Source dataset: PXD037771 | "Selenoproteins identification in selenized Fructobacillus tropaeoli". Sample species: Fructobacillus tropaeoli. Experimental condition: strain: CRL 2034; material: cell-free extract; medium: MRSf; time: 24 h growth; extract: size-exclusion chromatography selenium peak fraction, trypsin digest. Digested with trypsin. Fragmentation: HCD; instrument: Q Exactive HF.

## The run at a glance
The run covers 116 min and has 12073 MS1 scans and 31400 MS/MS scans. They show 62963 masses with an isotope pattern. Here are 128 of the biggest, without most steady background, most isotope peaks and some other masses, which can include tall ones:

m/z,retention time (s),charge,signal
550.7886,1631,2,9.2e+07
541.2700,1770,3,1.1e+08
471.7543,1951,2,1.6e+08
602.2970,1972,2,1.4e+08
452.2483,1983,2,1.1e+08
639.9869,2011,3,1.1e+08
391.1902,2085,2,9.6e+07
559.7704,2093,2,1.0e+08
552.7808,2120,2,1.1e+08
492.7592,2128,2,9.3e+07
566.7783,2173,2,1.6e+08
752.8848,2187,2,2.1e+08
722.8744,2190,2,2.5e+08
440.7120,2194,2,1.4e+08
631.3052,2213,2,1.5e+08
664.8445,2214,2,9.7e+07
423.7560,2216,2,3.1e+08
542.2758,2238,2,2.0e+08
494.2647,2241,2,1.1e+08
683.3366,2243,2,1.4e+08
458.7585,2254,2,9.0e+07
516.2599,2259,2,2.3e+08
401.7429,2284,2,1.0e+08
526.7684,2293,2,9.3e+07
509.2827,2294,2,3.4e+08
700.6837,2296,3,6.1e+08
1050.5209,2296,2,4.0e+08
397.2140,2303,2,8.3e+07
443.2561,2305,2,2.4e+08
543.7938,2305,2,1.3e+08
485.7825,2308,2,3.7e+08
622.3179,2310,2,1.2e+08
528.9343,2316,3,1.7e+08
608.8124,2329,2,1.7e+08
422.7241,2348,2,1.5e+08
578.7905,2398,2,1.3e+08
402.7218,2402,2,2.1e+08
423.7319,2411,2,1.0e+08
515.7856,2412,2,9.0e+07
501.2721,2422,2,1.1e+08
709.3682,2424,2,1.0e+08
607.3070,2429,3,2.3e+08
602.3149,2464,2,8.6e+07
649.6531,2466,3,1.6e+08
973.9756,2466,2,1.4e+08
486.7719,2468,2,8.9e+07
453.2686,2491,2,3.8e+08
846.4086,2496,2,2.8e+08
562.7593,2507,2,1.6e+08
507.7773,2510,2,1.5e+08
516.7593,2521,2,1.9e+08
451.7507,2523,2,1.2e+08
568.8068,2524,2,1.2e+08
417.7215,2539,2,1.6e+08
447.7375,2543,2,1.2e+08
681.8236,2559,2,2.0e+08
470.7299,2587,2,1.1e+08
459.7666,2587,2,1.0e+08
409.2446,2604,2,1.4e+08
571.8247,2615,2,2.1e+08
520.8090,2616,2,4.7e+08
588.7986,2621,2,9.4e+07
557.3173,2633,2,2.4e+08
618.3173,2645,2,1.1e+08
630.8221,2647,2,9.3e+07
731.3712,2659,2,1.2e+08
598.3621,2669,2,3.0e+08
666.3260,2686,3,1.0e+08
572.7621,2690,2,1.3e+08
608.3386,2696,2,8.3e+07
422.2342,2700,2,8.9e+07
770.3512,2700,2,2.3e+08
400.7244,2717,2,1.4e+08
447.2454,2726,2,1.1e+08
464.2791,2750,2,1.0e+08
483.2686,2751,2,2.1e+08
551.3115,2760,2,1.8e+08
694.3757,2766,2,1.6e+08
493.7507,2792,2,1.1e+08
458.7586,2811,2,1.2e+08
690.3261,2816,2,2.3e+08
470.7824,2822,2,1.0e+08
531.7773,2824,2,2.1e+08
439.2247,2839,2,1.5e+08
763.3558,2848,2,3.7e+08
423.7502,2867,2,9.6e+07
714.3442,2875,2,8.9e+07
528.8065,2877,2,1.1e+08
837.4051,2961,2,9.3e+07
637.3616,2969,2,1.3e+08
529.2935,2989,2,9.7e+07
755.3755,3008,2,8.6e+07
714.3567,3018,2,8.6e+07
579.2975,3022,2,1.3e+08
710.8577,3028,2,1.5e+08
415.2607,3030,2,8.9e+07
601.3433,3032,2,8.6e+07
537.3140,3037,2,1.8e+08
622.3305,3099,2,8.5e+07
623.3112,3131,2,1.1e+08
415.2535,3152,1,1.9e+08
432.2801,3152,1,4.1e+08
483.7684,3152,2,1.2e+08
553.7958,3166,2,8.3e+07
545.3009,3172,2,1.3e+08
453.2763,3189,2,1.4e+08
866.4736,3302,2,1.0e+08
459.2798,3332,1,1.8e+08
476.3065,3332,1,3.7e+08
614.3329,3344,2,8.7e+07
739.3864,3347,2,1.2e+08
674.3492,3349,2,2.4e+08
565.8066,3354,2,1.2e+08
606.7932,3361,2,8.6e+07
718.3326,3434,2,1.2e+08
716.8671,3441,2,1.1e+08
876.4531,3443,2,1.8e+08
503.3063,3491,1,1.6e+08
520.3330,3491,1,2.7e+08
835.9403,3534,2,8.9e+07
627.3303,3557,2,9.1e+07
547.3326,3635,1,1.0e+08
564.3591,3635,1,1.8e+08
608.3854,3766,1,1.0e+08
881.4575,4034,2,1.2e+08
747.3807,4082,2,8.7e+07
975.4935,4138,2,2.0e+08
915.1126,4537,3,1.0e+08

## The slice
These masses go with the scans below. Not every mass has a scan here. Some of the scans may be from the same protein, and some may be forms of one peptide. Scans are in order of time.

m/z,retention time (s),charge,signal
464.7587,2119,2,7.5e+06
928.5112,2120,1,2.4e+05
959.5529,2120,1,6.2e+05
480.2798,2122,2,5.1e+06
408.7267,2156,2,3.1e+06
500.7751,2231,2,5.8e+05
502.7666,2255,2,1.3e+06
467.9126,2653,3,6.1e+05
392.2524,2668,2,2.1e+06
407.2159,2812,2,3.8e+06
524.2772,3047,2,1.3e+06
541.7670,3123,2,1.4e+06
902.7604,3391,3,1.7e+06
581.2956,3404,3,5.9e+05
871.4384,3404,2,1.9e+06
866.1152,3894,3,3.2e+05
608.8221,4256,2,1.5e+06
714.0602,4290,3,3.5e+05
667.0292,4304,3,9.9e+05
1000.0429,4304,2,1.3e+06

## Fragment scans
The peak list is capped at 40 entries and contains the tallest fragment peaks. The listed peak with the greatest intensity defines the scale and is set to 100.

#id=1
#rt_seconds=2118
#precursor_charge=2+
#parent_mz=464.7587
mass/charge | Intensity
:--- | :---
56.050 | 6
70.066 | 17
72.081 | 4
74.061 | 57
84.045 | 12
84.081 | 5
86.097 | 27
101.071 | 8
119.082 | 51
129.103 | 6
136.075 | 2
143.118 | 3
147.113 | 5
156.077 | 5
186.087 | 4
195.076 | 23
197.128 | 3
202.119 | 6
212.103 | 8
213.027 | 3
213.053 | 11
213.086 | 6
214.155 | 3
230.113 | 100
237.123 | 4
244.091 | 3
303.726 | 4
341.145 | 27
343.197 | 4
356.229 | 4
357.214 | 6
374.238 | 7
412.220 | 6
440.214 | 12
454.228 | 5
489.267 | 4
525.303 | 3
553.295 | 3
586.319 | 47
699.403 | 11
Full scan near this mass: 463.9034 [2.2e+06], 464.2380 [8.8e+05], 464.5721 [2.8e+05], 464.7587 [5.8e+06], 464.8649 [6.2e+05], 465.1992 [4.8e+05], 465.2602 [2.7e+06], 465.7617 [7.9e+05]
Hits:
  TQIPDQVK, 99%
Protein: Threonine synthase (R53137_KAKDMLNK_00612, A0ABN9YQH5)
Assignments: [(70.066, "immonium P"), (72.081, "immonium V"), (74.061, "a1"), (84.045, "immonium Q-NH3"), (84.081, "immonium K-NH3"), (86.097, "immonium L/I"), (101.071, "immonium Q"), (129.103, "y1-H2O"), (147.113, "y1"), (202.119, "a2"), (212.103, "b2-H2O"), (213.086, "b2-NH3"), (230.113, "b2"), (244.091, "int. DQ"), (341.145, "int. PDQ"), (343.197, "b3"), (356.229, "y3-H2O"), (357.214, "y3-NH3"), (374.238, "y3"), (440.214, "int. PDQV"), (454.228, "int. QIPD"), (489.267, "y4"), (586.319, "y5"), (699.403, "y6")]

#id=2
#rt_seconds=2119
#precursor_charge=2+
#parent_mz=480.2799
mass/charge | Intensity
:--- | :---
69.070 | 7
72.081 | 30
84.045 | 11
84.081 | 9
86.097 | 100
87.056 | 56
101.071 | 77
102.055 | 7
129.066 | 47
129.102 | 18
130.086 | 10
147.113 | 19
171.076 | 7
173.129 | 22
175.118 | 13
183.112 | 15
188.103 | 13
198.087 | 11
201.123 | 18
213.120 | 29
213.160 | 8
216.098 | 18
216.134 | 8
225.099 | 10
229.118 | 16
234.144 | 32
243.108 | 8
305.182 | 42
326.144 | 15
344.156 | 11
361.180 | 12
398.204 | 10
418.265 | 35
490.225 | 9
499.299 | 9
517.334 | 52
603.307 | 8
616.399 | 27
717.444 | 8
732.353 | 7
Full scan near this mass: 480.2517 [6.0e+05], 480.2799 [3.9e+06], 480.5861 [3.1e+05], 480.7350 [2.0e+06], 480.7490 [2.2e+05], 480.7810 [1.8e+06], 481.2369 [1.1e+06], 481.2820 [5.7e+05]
Hits:
  GANTVVIASK, 99%
Protein: Glutamine--fructose-6-phosphate aminotransferase [isomerizing] (glmS, A0A3F3GXZ2)
Assignments: [(72.081, "immonium V"), (84.081, "immonium K-NH3"), (86.097, "immonium L/I"), (87.056, "immonium N"), (101.071, "a2"), (129.066, "b2"), (129.102, "y1-H2O"), (130.086, "y1-NH3"), (147.113, "y1"), (173.129, "int. TV-CO"), (183.112, "int. TV-H2O"), (188.103, "int. NT-CO"), (198.087, "int. NT-H2O"), (201.123, "int. TV"), (213.160, "int. VI"), (216.098, "int. NT"), (216.134, "y2-H2O"), (225.099, "b3-H2O"), (234.144, "y2"), (243.108, "b3"), (305.182, "y3"), (326.144, "b4-H2O"), (344.156, "b4"), (418.265, "y4"), (517.334, "y5"), (616.399, "y6"), (717.444, "y7")]
Probably co-isolated: IDELEGER (2+, m/z 480.74): y1 175.118, b2 229.118, y3 361.180, y4 490.225, y5 603.307, y6 732.353

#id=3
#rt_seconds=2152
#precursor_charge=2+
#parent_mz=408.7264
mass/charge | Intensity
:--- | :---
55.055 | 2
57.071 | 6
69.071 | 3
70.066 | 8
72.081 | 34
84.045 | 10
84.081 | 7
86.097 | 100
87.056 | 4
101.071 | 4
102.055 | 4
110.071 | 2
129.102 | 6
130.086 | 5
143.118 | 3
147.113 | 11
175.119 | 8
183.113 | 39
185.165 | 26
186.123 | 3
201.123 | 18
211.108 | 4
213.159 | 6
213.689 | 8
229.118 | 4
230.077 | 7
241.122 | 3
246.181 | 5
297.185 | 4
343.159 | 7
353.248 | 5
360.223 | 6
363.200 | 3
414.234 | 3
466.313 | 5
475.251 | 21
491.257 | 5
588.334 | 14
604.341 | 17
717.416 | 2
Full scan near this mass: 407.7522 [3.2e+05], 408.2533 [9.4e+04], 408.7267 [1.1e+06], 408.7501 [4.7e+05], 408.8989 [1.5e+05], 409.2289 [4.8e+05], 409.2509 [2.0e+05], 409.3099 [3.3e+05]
Hits:
  EVLDNVK, 99%
Protein: Glutamine--fructose-6-phosphate aminotransferase [isomerizing] (glmS, A0A3F3GXZ2)
Assignments: [(72.081, "immonium V"), (84.045, "immonium E-H2O"), (84.081, "immonium K-NH3"), (86.097, "immonium L/I"), (87.056, "immonium N"), (102.055, "a1"), (129.102, "y1-H2O"), (130.086, "y1-NH3"), (147.113, "y1"), (185.165, "int. VL-CO"), (201.123, "a2"), (211.108, "b2-H2O"), (213.159, "int. VL"), (229.118, "b2"), (230.077, "int. DN"), (246.181, "y2"), (343.159, "int. LDN"), (360.223, "y3"), (475.251, "y4"), (588.334, "y5")]

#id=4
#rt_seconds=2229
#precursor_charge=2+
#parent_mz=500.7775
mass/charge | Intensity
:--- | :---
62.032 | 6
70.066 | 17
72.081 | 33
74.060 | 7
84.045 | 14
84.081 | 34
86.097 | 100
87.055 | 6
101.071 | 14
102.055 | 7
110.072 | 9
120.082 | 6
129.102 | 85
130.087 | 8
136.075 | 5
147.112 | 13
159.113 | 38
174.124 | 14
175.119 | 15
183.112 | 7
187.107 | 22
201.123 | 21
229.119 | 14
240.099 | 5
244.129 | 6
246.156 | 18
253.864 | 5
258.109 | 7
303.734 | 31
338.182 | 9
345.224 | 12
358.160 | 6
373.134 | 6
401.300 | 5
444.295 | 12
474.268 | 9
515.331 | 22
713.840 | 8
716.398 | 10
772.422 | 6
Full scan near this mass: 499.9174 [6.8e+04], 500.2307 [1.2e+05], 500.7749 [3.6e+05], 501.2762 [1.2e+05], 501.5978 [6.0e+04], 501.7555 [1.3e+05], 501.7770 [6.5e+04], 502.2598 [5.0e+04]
Hits:
  IDEQAVVAR, 90%
Protein: Glutamine--fructose-6-phosphate aminotransferase [isomerizing] (glmS, A0A3F3GXZ2)
Assignments: [(72.081, "immonium V"), (84.045, "immonium E-H2O"), (86.097, "immonium L/I"), (101.071, "immonium Q"), (102.055, "immonium E"), (175.119, "y1"), (201.123, "a2"), (229.119, "b2"), (246.156, "y2"), (345.224, "y3"), (358.160, "b3"), (373.134, "int. DEQ"), (444.295, "y4"), (515.331, "y5"), (772.422, "y7")]

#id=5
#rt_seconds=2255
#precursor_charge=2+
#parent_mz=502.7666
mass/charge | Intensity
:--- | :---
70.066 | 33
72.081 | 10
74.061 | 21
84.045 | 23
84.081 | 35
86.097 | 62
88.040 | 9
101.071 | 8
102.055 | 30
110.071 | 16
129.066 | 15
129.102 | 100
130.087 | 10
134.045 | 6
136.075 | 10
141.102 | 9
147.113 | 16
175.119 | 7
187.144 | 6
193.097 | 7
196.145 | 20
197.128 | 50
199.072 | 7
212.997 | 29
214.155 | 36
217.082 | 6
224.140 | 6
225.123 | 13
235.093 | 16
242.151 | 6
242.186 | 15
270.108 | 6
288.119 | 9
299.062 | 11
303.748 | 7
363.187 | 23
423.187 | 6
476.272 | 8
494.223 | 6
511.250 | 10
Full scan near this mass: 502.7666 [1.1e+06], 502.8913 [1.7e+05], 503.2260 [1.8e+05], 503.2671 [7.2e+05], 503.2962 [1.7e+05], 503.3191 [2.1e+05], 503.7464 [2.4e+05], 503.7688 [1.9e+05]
Hits:
  QIESALKTD, 99%
Protein: Threonine synthase (R53137_KAKDMLNK_00612, A0ABN9YQH5)
Assignments: [(74.061, "immonium T"), (84.045, "immonium E-H2O"), (84.081, "immonium K-NH3"), (86.097, "immonium L/I"), (88.040, "immonium D"), (101.071, "a1"), (102.055, "immonium E"), (134.045, "y1"), (214.155, "a2"), (217.082, "y2-H2O"), (224.140, "b2-H2O"), (225.123, "b2-NH3"), (235.093, "y2"), (242.151, "b2"), (270.108, "int. ESA-H2O"), (288.119, "int. ESA"), (363.187, "y3"), (476.272, "y4"), (511.250, "b5-H2O")]

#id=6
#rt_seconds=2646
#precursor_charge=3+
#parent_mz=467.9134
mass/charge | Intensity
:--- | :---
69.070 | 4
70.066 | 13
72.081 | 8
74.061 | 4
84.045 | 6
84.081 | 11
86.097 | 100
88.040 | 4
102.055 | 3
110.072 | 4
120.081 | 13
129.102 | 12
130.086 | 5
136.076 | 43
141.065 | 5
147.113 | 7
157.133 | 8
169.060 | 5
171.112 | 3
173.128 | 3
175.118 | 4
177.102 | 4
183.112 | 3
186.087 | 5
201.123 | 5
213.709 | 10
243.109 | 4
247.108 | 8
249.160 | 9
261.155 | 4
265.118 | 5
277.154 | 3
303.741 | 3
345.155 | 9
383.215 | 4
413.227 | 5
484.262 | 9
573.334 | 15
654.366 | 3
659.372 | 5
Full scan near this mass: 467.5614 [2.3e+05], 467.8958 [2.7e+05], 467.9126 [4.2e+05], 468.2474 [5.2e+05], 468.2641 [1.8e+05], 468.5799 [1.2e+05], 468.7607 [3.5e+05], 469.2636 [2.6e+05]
Hits:
  ANGFIGTSGIAHTR, 90%
Protein: Glutamine--fructose-6-phosphate aminotransferase [isomerizing] (glmS, A0A3F3GXZ2)
Assignments: [(74.061, "immonium T"), (86.097, "immonium L/I"), (110.072, "immonium H"), (120.081, "immonium F"), (169.060, "b2-NH3"), (175.118, "y1"), (186.087, "b2"), (243.109, "b3"), (413.227, "y3"), (484.262, "y4"), (654.366, "y6")]

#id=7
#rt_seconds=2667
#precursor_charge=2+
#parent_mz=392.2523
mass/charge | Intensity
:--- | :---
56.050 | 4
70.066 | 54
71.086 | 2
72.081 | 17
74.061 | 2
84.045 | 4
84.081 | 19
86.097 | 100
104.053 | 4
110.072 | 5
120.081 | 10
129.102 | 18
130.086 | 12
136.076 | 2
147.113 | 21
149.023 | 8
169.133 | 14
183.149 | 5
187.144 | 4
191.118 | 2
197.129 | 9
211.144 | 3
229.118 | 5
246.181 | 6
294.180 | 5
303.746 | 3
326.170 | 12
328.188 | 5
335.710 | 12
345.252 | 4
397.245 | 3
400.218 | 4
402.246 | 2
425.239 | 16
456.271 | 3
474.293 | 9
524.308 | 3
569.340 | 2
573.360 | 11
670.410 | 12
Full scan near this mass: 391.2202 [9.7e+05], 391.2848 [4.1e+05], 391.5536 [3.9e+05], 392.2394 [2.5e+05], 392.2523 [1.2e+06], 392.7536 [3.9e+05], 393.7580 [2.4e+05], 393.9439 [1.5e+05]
Hits:
  LPVEVVK, 99%
Protein: Ribose-5-phosphate isomerase A (rpiA, A0ABN9YYI8)
Assignments: [(70.066, "immonium P"), (72.081, "immonium V"), (84.045, "immonium E-H2O"), (84.081, "immonium K-NH3"), (86.097, "immonium L/I"), (129.102, "y1-H2O"), (130.086, "y1-NH3"), (147.113, "y1"), (169.133, "int. PV-CO"), (183.149, "a2"), (197.129, "int. PV"), (211.144, "b2"), (229.118, "int. VE"), (246.181, "y2"), (326.170, "int. PVE"), (328.188, "int. VEV"), (335.710, "y6++"), (345.252, "y3"), (425.239, "int. PVEV"), (474.293, "y4"), (524.308, "int. PVEVV"), (573.360, "y5"), (670.410, "y6")]

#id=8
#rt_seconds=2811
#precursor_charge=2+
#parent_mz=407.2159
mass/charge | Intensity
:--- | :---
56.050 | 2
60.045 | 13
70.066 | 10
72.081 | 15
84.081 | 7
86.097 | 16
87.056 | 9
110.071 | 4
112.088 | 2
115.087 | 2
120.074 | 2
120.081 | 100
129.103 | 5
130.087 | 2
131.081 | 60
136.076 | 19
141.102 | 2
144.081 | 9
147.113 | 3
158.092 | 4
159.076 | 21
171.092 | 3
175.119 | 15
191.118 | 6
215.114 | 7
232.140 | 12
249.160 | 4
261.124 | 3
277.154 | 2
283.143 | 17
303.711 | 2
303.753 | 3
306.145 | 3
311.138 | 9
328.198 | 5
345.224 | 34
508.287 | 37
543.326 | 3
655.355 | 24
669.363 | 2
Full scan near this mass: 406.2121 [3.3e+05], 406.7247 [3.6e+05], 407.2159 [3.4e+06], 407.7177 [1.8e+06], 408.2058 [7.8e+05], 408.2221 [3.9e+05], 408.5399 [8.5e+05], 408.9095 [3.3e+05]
Hits:
  SAFYIGR, 99%
Protein: Glutamine--fructose-6-phosphate aminotransferase [isomerizing] (glmS, A0A3F3GXZ2)
Assignments: [(60.045, "a1"), (86.097, "immonium L/I"), (112.088, "immonium R-NH3"), (120.081, "immonium F"), (131.081, "a2"), (136.076, "immonium Y"), (158.092, "y1-NH3"), (159.076, "b2"), (175.119, "y1"), (215.114, "y2-NH3"), (232.140, "y2"), (249.160, "int. YI-CO"), (277.154, "int. YI"), (283.143, "int. FY-CO"), (306.145, "b3"), (311.138, "int. FY"), (328.198, "y3-NH3"), (345.224, "y3"), (508.287, "y4"), (655.355, "y5")]

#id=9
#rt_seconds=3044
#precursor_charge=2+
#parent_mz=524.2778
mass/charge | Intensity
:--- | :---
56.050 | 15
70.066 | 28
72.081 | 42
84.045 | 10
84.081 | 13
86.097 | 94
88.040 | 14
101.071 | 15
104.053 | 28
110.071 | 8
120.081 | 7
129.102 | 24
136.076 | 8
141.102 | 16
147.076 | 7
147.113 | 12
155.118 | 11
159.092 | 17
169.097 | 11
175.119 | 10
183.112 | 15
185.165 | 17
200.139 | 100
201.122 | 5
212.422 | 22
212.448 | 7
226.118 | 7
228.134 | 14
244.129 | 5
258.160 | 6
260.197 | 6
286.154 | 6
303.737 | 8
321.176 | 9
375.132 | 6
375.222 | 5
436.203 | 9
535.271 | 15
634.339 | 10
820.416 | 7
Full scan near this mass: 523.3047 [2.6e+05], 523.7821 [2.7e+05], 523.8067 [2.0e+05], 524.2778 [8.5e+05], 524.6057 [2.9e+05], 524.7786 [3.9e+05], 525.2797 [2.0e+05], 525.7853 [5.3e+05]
Hits:
  NIWVVDSSK, 99%
Protein: Ribose-5-phosphate isomerase A (rpiA, A0ABN9YYI8)
Assignments: [(72.081, "immonium V"), (84.081, "immonium K-NH3"), (86.097, "immonium L/I"), (88.040, "immonium D"), (129.102, "y1-H2O"), (147.113, "y1"), (159.092, "immonium W"), (200.139, "a2"), (228.134, "b2"), (258.160, "int. WV-CO"), (286.154, "int. WV"), (321.176, "y3"), (436.203, "y4"), (535.271, "y5"), (634.339, "y6"), (820.416, "y7")]

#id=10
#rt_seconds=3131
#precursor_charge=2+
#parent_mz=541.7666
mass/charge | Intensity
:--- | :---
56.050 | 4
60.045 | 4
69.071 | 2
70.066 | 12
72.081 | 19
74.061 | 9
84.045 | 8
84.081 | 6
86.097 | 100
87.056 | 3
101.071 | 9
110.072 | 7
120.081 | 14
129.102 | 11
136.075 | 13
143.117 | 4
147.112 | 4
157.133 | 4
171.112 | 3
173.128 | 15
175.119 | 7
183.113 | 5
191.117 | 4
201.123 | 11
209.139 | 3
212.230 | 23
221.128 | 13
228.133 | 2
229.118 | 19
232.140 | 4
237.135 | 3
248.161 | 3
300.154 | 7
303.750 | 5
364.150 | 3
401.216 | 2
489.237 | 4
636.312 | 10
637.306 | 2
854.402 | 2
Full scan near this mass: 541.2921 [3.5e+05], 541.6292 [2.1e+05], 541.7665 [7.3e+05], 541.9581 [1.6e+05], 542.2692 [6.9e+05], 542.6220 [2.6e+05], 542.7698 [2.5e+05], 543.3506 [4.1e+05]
Hits:
  IDAFFQEGR, 99%
Protein: Beta-ketoacyl-[acyl-carrier-protein] synthase III (fabH, A0A3F3HB50)
Assignments: [(84.045, "immonium E-H2O"), (86.097, "immonium L/I"), (101.071, "immonium Q"), (120.081, "immonium F"), (175.119, "y1"), (201.123, "a2"), (229.118, "b2"), (232.140, "y2"), (300.154, "b3"), (489.237, "y4"), (636.312, "y5"), (854.402, "y7")]

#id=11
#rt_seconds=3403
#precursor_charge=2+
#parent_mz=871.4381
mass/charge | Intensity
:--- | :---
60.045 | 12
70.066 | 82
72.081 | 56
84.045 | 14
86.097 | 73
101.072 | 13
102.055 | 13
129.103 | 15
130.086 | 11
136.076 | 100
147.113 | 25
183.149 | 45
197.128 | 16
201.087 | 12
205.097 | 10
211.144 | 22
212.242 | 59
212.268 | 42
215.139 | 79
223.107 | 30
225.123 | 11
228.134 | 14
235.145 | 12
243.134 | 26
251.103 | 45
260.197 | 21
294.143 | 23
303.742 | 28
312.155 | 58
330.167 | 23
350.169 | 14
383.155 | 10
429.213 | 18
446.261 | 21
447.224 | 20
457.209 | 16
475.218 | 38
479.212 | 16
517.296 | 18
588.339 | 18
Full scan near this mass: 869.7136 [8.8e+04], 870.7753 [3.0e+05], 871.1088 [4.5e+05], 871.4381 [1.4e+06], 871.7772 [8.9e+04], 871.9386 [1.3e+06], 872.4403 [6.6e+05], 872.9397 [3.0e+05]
Hits:
  EISYVQTEGFAAGELK, 90%
Protein: Glutamine--fructose-6-phosphate aminotransferase [isomerizing] (glmS, A0A3F3GXZ2)
Assignments: [(60.045, "immonium S"), (72.081, "immonium V"), (84.045, "immonium E-H2O"), (86.097, "immonium L/I"), (101.072, "immonium Q"), (102.055, "a1"), (129.103, "y1-H2O"), (130.086, "y1-NH3"), (136.076, "immonium Y"), (147.113, "y1"), (205.097, "int. GF"), (215.139, "a2"), (223.107, "int. SY-CO"), (225.123, "b2-H2O"), (228.134, "int. VQ"), (243.134, "b2"), (251.103, "int. SY"), (260.197, "y2"), (312.155, "b3-H2O"), (330.167, "b3"), (350.169, "int. SYV"), (446.261, "y4"), (475.218, "b4-H2O"), (517.296, "y5"), (588.339, "y6")]

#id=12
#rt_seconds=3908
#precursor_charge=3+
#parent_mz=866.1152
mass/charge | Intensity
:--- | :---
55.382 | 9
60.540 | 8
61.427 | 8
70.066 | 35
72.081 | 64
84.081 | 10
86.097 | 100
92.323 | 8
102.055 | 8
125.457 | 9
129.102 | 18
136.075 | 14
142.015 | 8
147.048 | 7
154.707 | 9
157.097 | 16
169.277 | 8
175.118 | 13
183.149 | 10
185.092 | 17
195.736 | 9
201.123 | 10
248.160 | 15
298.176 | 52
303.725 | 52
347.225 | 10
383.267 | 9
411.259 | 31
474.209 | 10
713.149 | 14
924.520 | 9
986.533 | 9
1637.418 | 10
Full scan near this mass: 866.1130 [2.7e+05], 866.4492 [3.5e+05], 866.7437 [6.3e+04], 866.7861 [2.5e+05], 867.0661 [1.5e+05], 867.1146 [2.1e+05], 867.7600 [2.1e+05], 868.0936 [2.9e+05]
Hits:
  SPLLVGVSDHGNVVTSDAAAMIDVTK, 60%
  another sequence or form, 40%
Protein: Glutamine--fructose-6-phosphate aminotransferase [isomerizing] (glmS, A0A3F3GXZ2), if the peptide is right
Assignments: [(70.066, "immonium P"), (72.081, "immonium V"), (84.081, "immonium K-NH3"), (86.097, "immonium L/I"), (129.102, "y1-H2O"), (157.097, "a2"), (185.092, "b2"), (201.123, "int. VT"), (248.160, "y2"), (298.176, "b3"), (347.225, "y3"), (383.267, "a4"), (411.259, "b4")]

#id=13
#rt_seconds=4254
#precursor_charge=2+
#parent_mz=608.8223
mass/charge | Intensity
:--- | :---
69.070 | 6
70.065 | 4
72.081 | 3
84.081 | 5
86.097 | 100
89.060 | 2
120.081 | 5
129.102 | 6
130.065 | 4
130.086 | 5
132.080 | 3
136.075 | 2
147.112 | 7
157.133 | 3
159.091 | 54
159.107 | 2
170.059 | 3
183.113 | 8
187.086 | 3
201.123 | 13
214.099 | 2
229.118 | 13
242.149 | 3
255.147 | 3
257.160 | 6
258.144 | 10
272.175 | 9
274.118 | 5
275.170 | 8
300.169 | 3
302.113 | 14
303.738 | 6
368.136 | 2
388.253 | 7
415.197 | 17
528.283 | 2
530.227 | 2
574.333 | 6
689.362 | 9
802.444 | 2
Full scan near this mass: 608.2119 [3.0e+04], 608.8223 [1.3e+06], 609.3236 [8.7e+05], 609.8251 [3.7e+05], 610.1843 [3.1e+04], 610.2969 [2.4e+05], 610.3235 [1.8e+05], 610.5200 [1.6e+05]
Hits:
  IDWIDWIQK, 99%
Protein: Putative permease, YjgP/YjgQ family (FTRO_0070690, A0A3F3H0Y5)
Assignments: [(84.081, "immonium K-NH3"), (86.097, "immonium L/I"), (129.102, "y1-H2O"), (130.086, "y1-NH3"), (147.112, "y1"), (159.091, "immonium W"), (201.123, "a2"), (229.118, "b2"), (242.149, "int. IQ"), (257.160, "y2-H2O"), (258.144, "y2-NH3"), (272.175, "int. WI-CO"), (274.118, "int. DW-CO"), (275.170, "y2"), (300.169, "int. WI"), (302.113, "int. DW"), (388.253, "y3"), (415.197, "b3"), (528.283, "b4"), (530.227, "int. DWID"), (574.333, "y4"), (689.362, "y5"), (802.444, "y6")]

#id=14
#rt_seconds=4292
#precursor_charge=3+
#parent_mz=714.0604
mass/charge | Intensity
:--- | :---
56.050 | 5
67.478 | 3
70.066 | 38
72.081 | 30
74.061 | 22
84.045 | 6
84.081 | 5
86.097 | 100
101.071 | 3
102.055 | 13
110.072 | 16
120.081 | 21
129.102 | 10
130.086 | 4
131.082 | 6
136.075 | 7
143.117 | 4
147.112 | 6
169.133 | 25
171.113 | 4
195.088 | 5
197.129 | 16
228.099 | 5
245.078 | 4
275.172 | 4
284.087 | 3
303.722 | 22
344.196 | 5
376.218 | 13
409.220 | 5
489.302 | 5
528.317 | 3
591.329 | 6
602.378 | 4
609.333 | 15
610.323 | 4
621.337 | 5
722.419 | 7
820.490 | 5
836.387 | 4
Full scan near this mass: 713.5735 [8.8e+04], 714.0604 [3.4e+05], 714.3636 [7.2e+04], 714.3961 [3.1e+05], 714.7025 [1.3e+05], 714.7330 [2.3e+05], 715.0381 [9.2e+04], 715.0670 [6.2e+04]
Hits:
  HGTISLIEDGTPVFALLTQK, 99%
Protein: Glutamine--fructose-6-phosphate aminotransferase [isomerizing] (glmS, A0A3F3GXZ2)
Assignments: [(70.066, "immonium P"), (72.081, "immonium V"), (74.061, "y1++"), (84.045, "immonium E-H2O"), (84.081, "immonium K-NH3"), (86.097, "immonium L/I"), (101.071, "immonium Q"), (102.055, "immonium E"), (110.072, "immonium H"), (120.081, "immonium F"), (129.102, "y1-H2O"), (130.086, "y1-NH3"), (147.112, "y1"), (169.133, "int. PV-CO"), (195.088, "b2"), (197.129, "int. PV"), (245.078, "int. ED"), (275.172, "y2"), (344.196, "int. PVF"), (376.218, "y3"), (409.220, "b4"), (489.302, "y4"), (528.317, "int. PVFAL"), (591.329, "b6-H2O"), (602.378, "y5"), (609.333, "b6"), (722.419, "b7"), (820.490, "y7")]

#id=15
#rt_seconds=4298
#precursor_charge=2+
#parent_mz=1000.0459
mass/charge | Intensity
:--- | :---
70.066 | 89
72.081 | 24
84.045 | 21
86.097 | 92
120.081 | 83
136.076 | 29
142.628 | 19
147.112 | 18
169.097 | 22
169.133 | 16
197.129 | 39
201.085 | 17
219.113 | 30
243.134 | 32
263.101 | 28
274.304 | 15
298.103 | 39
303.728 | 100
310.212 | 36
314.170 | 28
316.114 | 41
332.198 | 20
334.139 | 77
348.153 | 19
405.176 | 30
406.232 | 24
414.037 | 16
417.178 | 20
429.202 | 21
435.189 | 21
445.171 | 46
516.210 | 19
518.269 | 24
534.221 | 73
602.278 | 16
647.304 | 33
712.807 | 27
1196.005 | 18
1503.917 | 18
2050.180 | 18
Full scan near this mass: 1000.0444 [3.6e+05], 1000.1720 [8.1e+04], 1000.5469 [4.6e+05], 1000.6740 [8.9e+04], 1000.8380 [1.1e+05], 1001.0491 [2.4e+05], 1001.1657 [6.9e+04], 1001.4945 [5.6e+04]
Hits:
  EADFALPVLAGPEIAVASTK, 90%
Protein: Glutamine--fructose-6-phosphate aminotransferase [isomerizing] (glmS, A0A3F3GXZ2)
Assignments: [(70.066, "immonium P"), (72.081, "immonium V"), (84.045, "immonium E-H2O"), (86.097, "immonium L/I"), (120.081, "immonium F"), (147.112, "y1"), (169.133, "int. PV-CO"), (197.129, "int. PV"), (201.085, "b2"), (219.113, "int. FA"), (243.134, "int. EI"), (263.101, "int. DF"), (298.103, "b3-H2O"), (310.212, "int. LPV"), (314.170, "int. EIA"), (316.114, "b3"), (332.198, "int. FAL"), (334.139, "int. ADF"), (405.176, "int. ADFA"), (406.232, "y4"), (445.171, "b4-H2O"), (516.210, "b5-H2O"), (534.221, "b5"), (647.304, "b6")]

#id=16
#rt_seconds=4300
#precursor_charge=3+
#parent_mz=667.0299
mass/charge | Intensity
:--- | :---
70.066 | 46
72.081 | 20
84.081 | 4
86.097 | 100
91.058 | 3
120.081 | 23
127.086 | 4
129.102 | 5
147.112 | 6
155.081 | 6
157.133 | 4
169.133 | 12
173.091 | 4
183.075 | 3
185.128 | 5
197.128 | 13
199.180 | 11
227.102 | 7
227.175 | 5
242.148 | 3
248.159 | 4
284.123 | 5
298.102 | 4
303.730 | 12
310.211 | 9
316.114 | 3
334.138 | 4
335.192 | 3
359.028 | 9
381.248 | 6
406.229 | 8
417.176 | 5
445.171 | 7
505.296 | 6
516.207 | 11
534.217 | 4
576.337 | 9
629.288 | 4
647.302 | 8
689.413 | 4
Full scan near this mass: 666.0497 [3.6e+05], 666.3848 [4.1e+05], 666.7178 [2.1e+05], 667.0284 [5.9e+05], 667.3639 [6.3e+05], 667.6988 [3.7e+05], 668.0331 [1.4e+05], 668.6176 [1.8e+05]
The same neutral mass as scan 15, in a different charge state and at about the same time. Shared peaks include scan 15's b3, b5, b6, y1 and y4.
Hits:
  EADFALPVLAGPEIAVASTK, 99%
Protein: Glutamine--fructose-6-phosphate aminotransferase [isomerizing] (glmS, A0A3F3GXZ2)
Assignments: [(70.066, "immonium P"), (72.081, "immonium V"), (84.081, "immonium K-NH3"), (86.097, "immonium L/I"), (120.081, "immonium F"), (127.086, "int. GP-CO"), (129.102, "y1-H2O"), (147.112, "y1"), (155.081, "int. GP"), (157.133, "int. AL-CO"), (169.133, "int. PV-CO"), (173.091, "a2"), (183.075, "b2-H2O"), (185.128, "int. AL"), (197.128, "int. PV"), (227.102, "int. PE"), (242.148, "int. LAG"), (248.159, "y2"), (284.123, "int. GPE"), (298.102, "b3-H2O"), (310.211, "int. LPV"), (316.114, "b3"), (334.138, "int. ADF"), (335.192, "y3"), (381.248, "int. ALPV"), (406.229, "y4"), (445.171, "b4-H2O"), (505.296, "y5"), (516.207, "b5-H2O"), (534.217, "b5"), (576.337, "y6"), (629.288, "b6-H2O"), (647.302, "b6"), (689.413, "y7")]

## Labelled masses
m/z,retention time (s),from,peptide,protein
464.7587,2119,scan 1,TQIPDQVK,Threonine synthase (A0ABN9YQH5)
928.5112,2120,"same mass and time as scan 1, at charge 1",TQIPDQVK,Threonine synthase (A0ABN9YQH5)
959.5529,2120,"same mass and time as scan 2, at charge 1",GANTVVIASK,glmS
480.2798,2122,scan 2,GANTVVIASK,glmS
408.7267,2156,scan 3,EVLDNVK,glmS
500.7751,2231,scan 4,IDEQAVVAR,glmS
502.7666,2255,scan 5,QIESALKTD,Threonine synthase (A0ABN9YQH5)
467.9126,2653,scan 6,ANGFIGTSGIAHTR,glmS
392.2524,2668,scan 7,LPVEVVK,rpiA
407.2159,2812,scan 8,SAFYIGR,glmS
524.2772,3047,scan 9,NIWVVDSSK,rpiA
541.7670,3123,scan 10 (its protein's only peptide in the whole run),IDAFFQEGR,fabH (rests on one peptide)
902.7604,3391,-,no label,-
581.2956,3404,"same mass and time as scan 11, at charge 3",EISYVQTEGFAAGELK,glmS
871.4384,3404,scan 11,EISYVQTEGFAAGELK,glmS
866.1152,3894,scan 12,SPLLVGVSDHGNVVTSDAAAMIDVTK (uncertain),"glmS, if the peptide is right"
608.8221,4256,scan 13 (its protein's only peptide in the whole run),IDWIDWIQK,"Putative permease, YjgP/YjgQ family (A0A3F3H0Y5) (rests on one peptide)"
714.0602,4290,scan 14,HGTISLIEDGTPVFALLTQK,glmS
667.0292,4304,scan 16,EADFALPVLAGPEIAVASTK,glmS
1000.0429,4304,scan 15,EADFALPVLAGPEIAVASTK,glmS

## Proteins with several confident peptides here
- Scans 1 and 5: 2 peptides of Threonine synthase (R53137_KAKDMLNK_00612, A0ABN9YQH5). These scans cover residues 451-458 and 479-487 of its 487 residues.
- Scans 2, 3, 4, 6, 8, 11, 14, 15 and 16: 8 peptides of Glutamine--fructose-6-phosphate aminotransferase [isomerizing] (glmS, A0A3F3GXZ2). These scans cover residues 61-74, 261-269, 361-367, 387-406, 463-469, 485-520 and 537-546 of its 601 residues. Scan 12 may belong here too.
- Scans 7 and 9: 2 peptides of Ribose-5-phosphate isomerase A (rpiA, A0ABN9YYI8). These scans cover residues 143-151 and 161-167 of its 257 residues.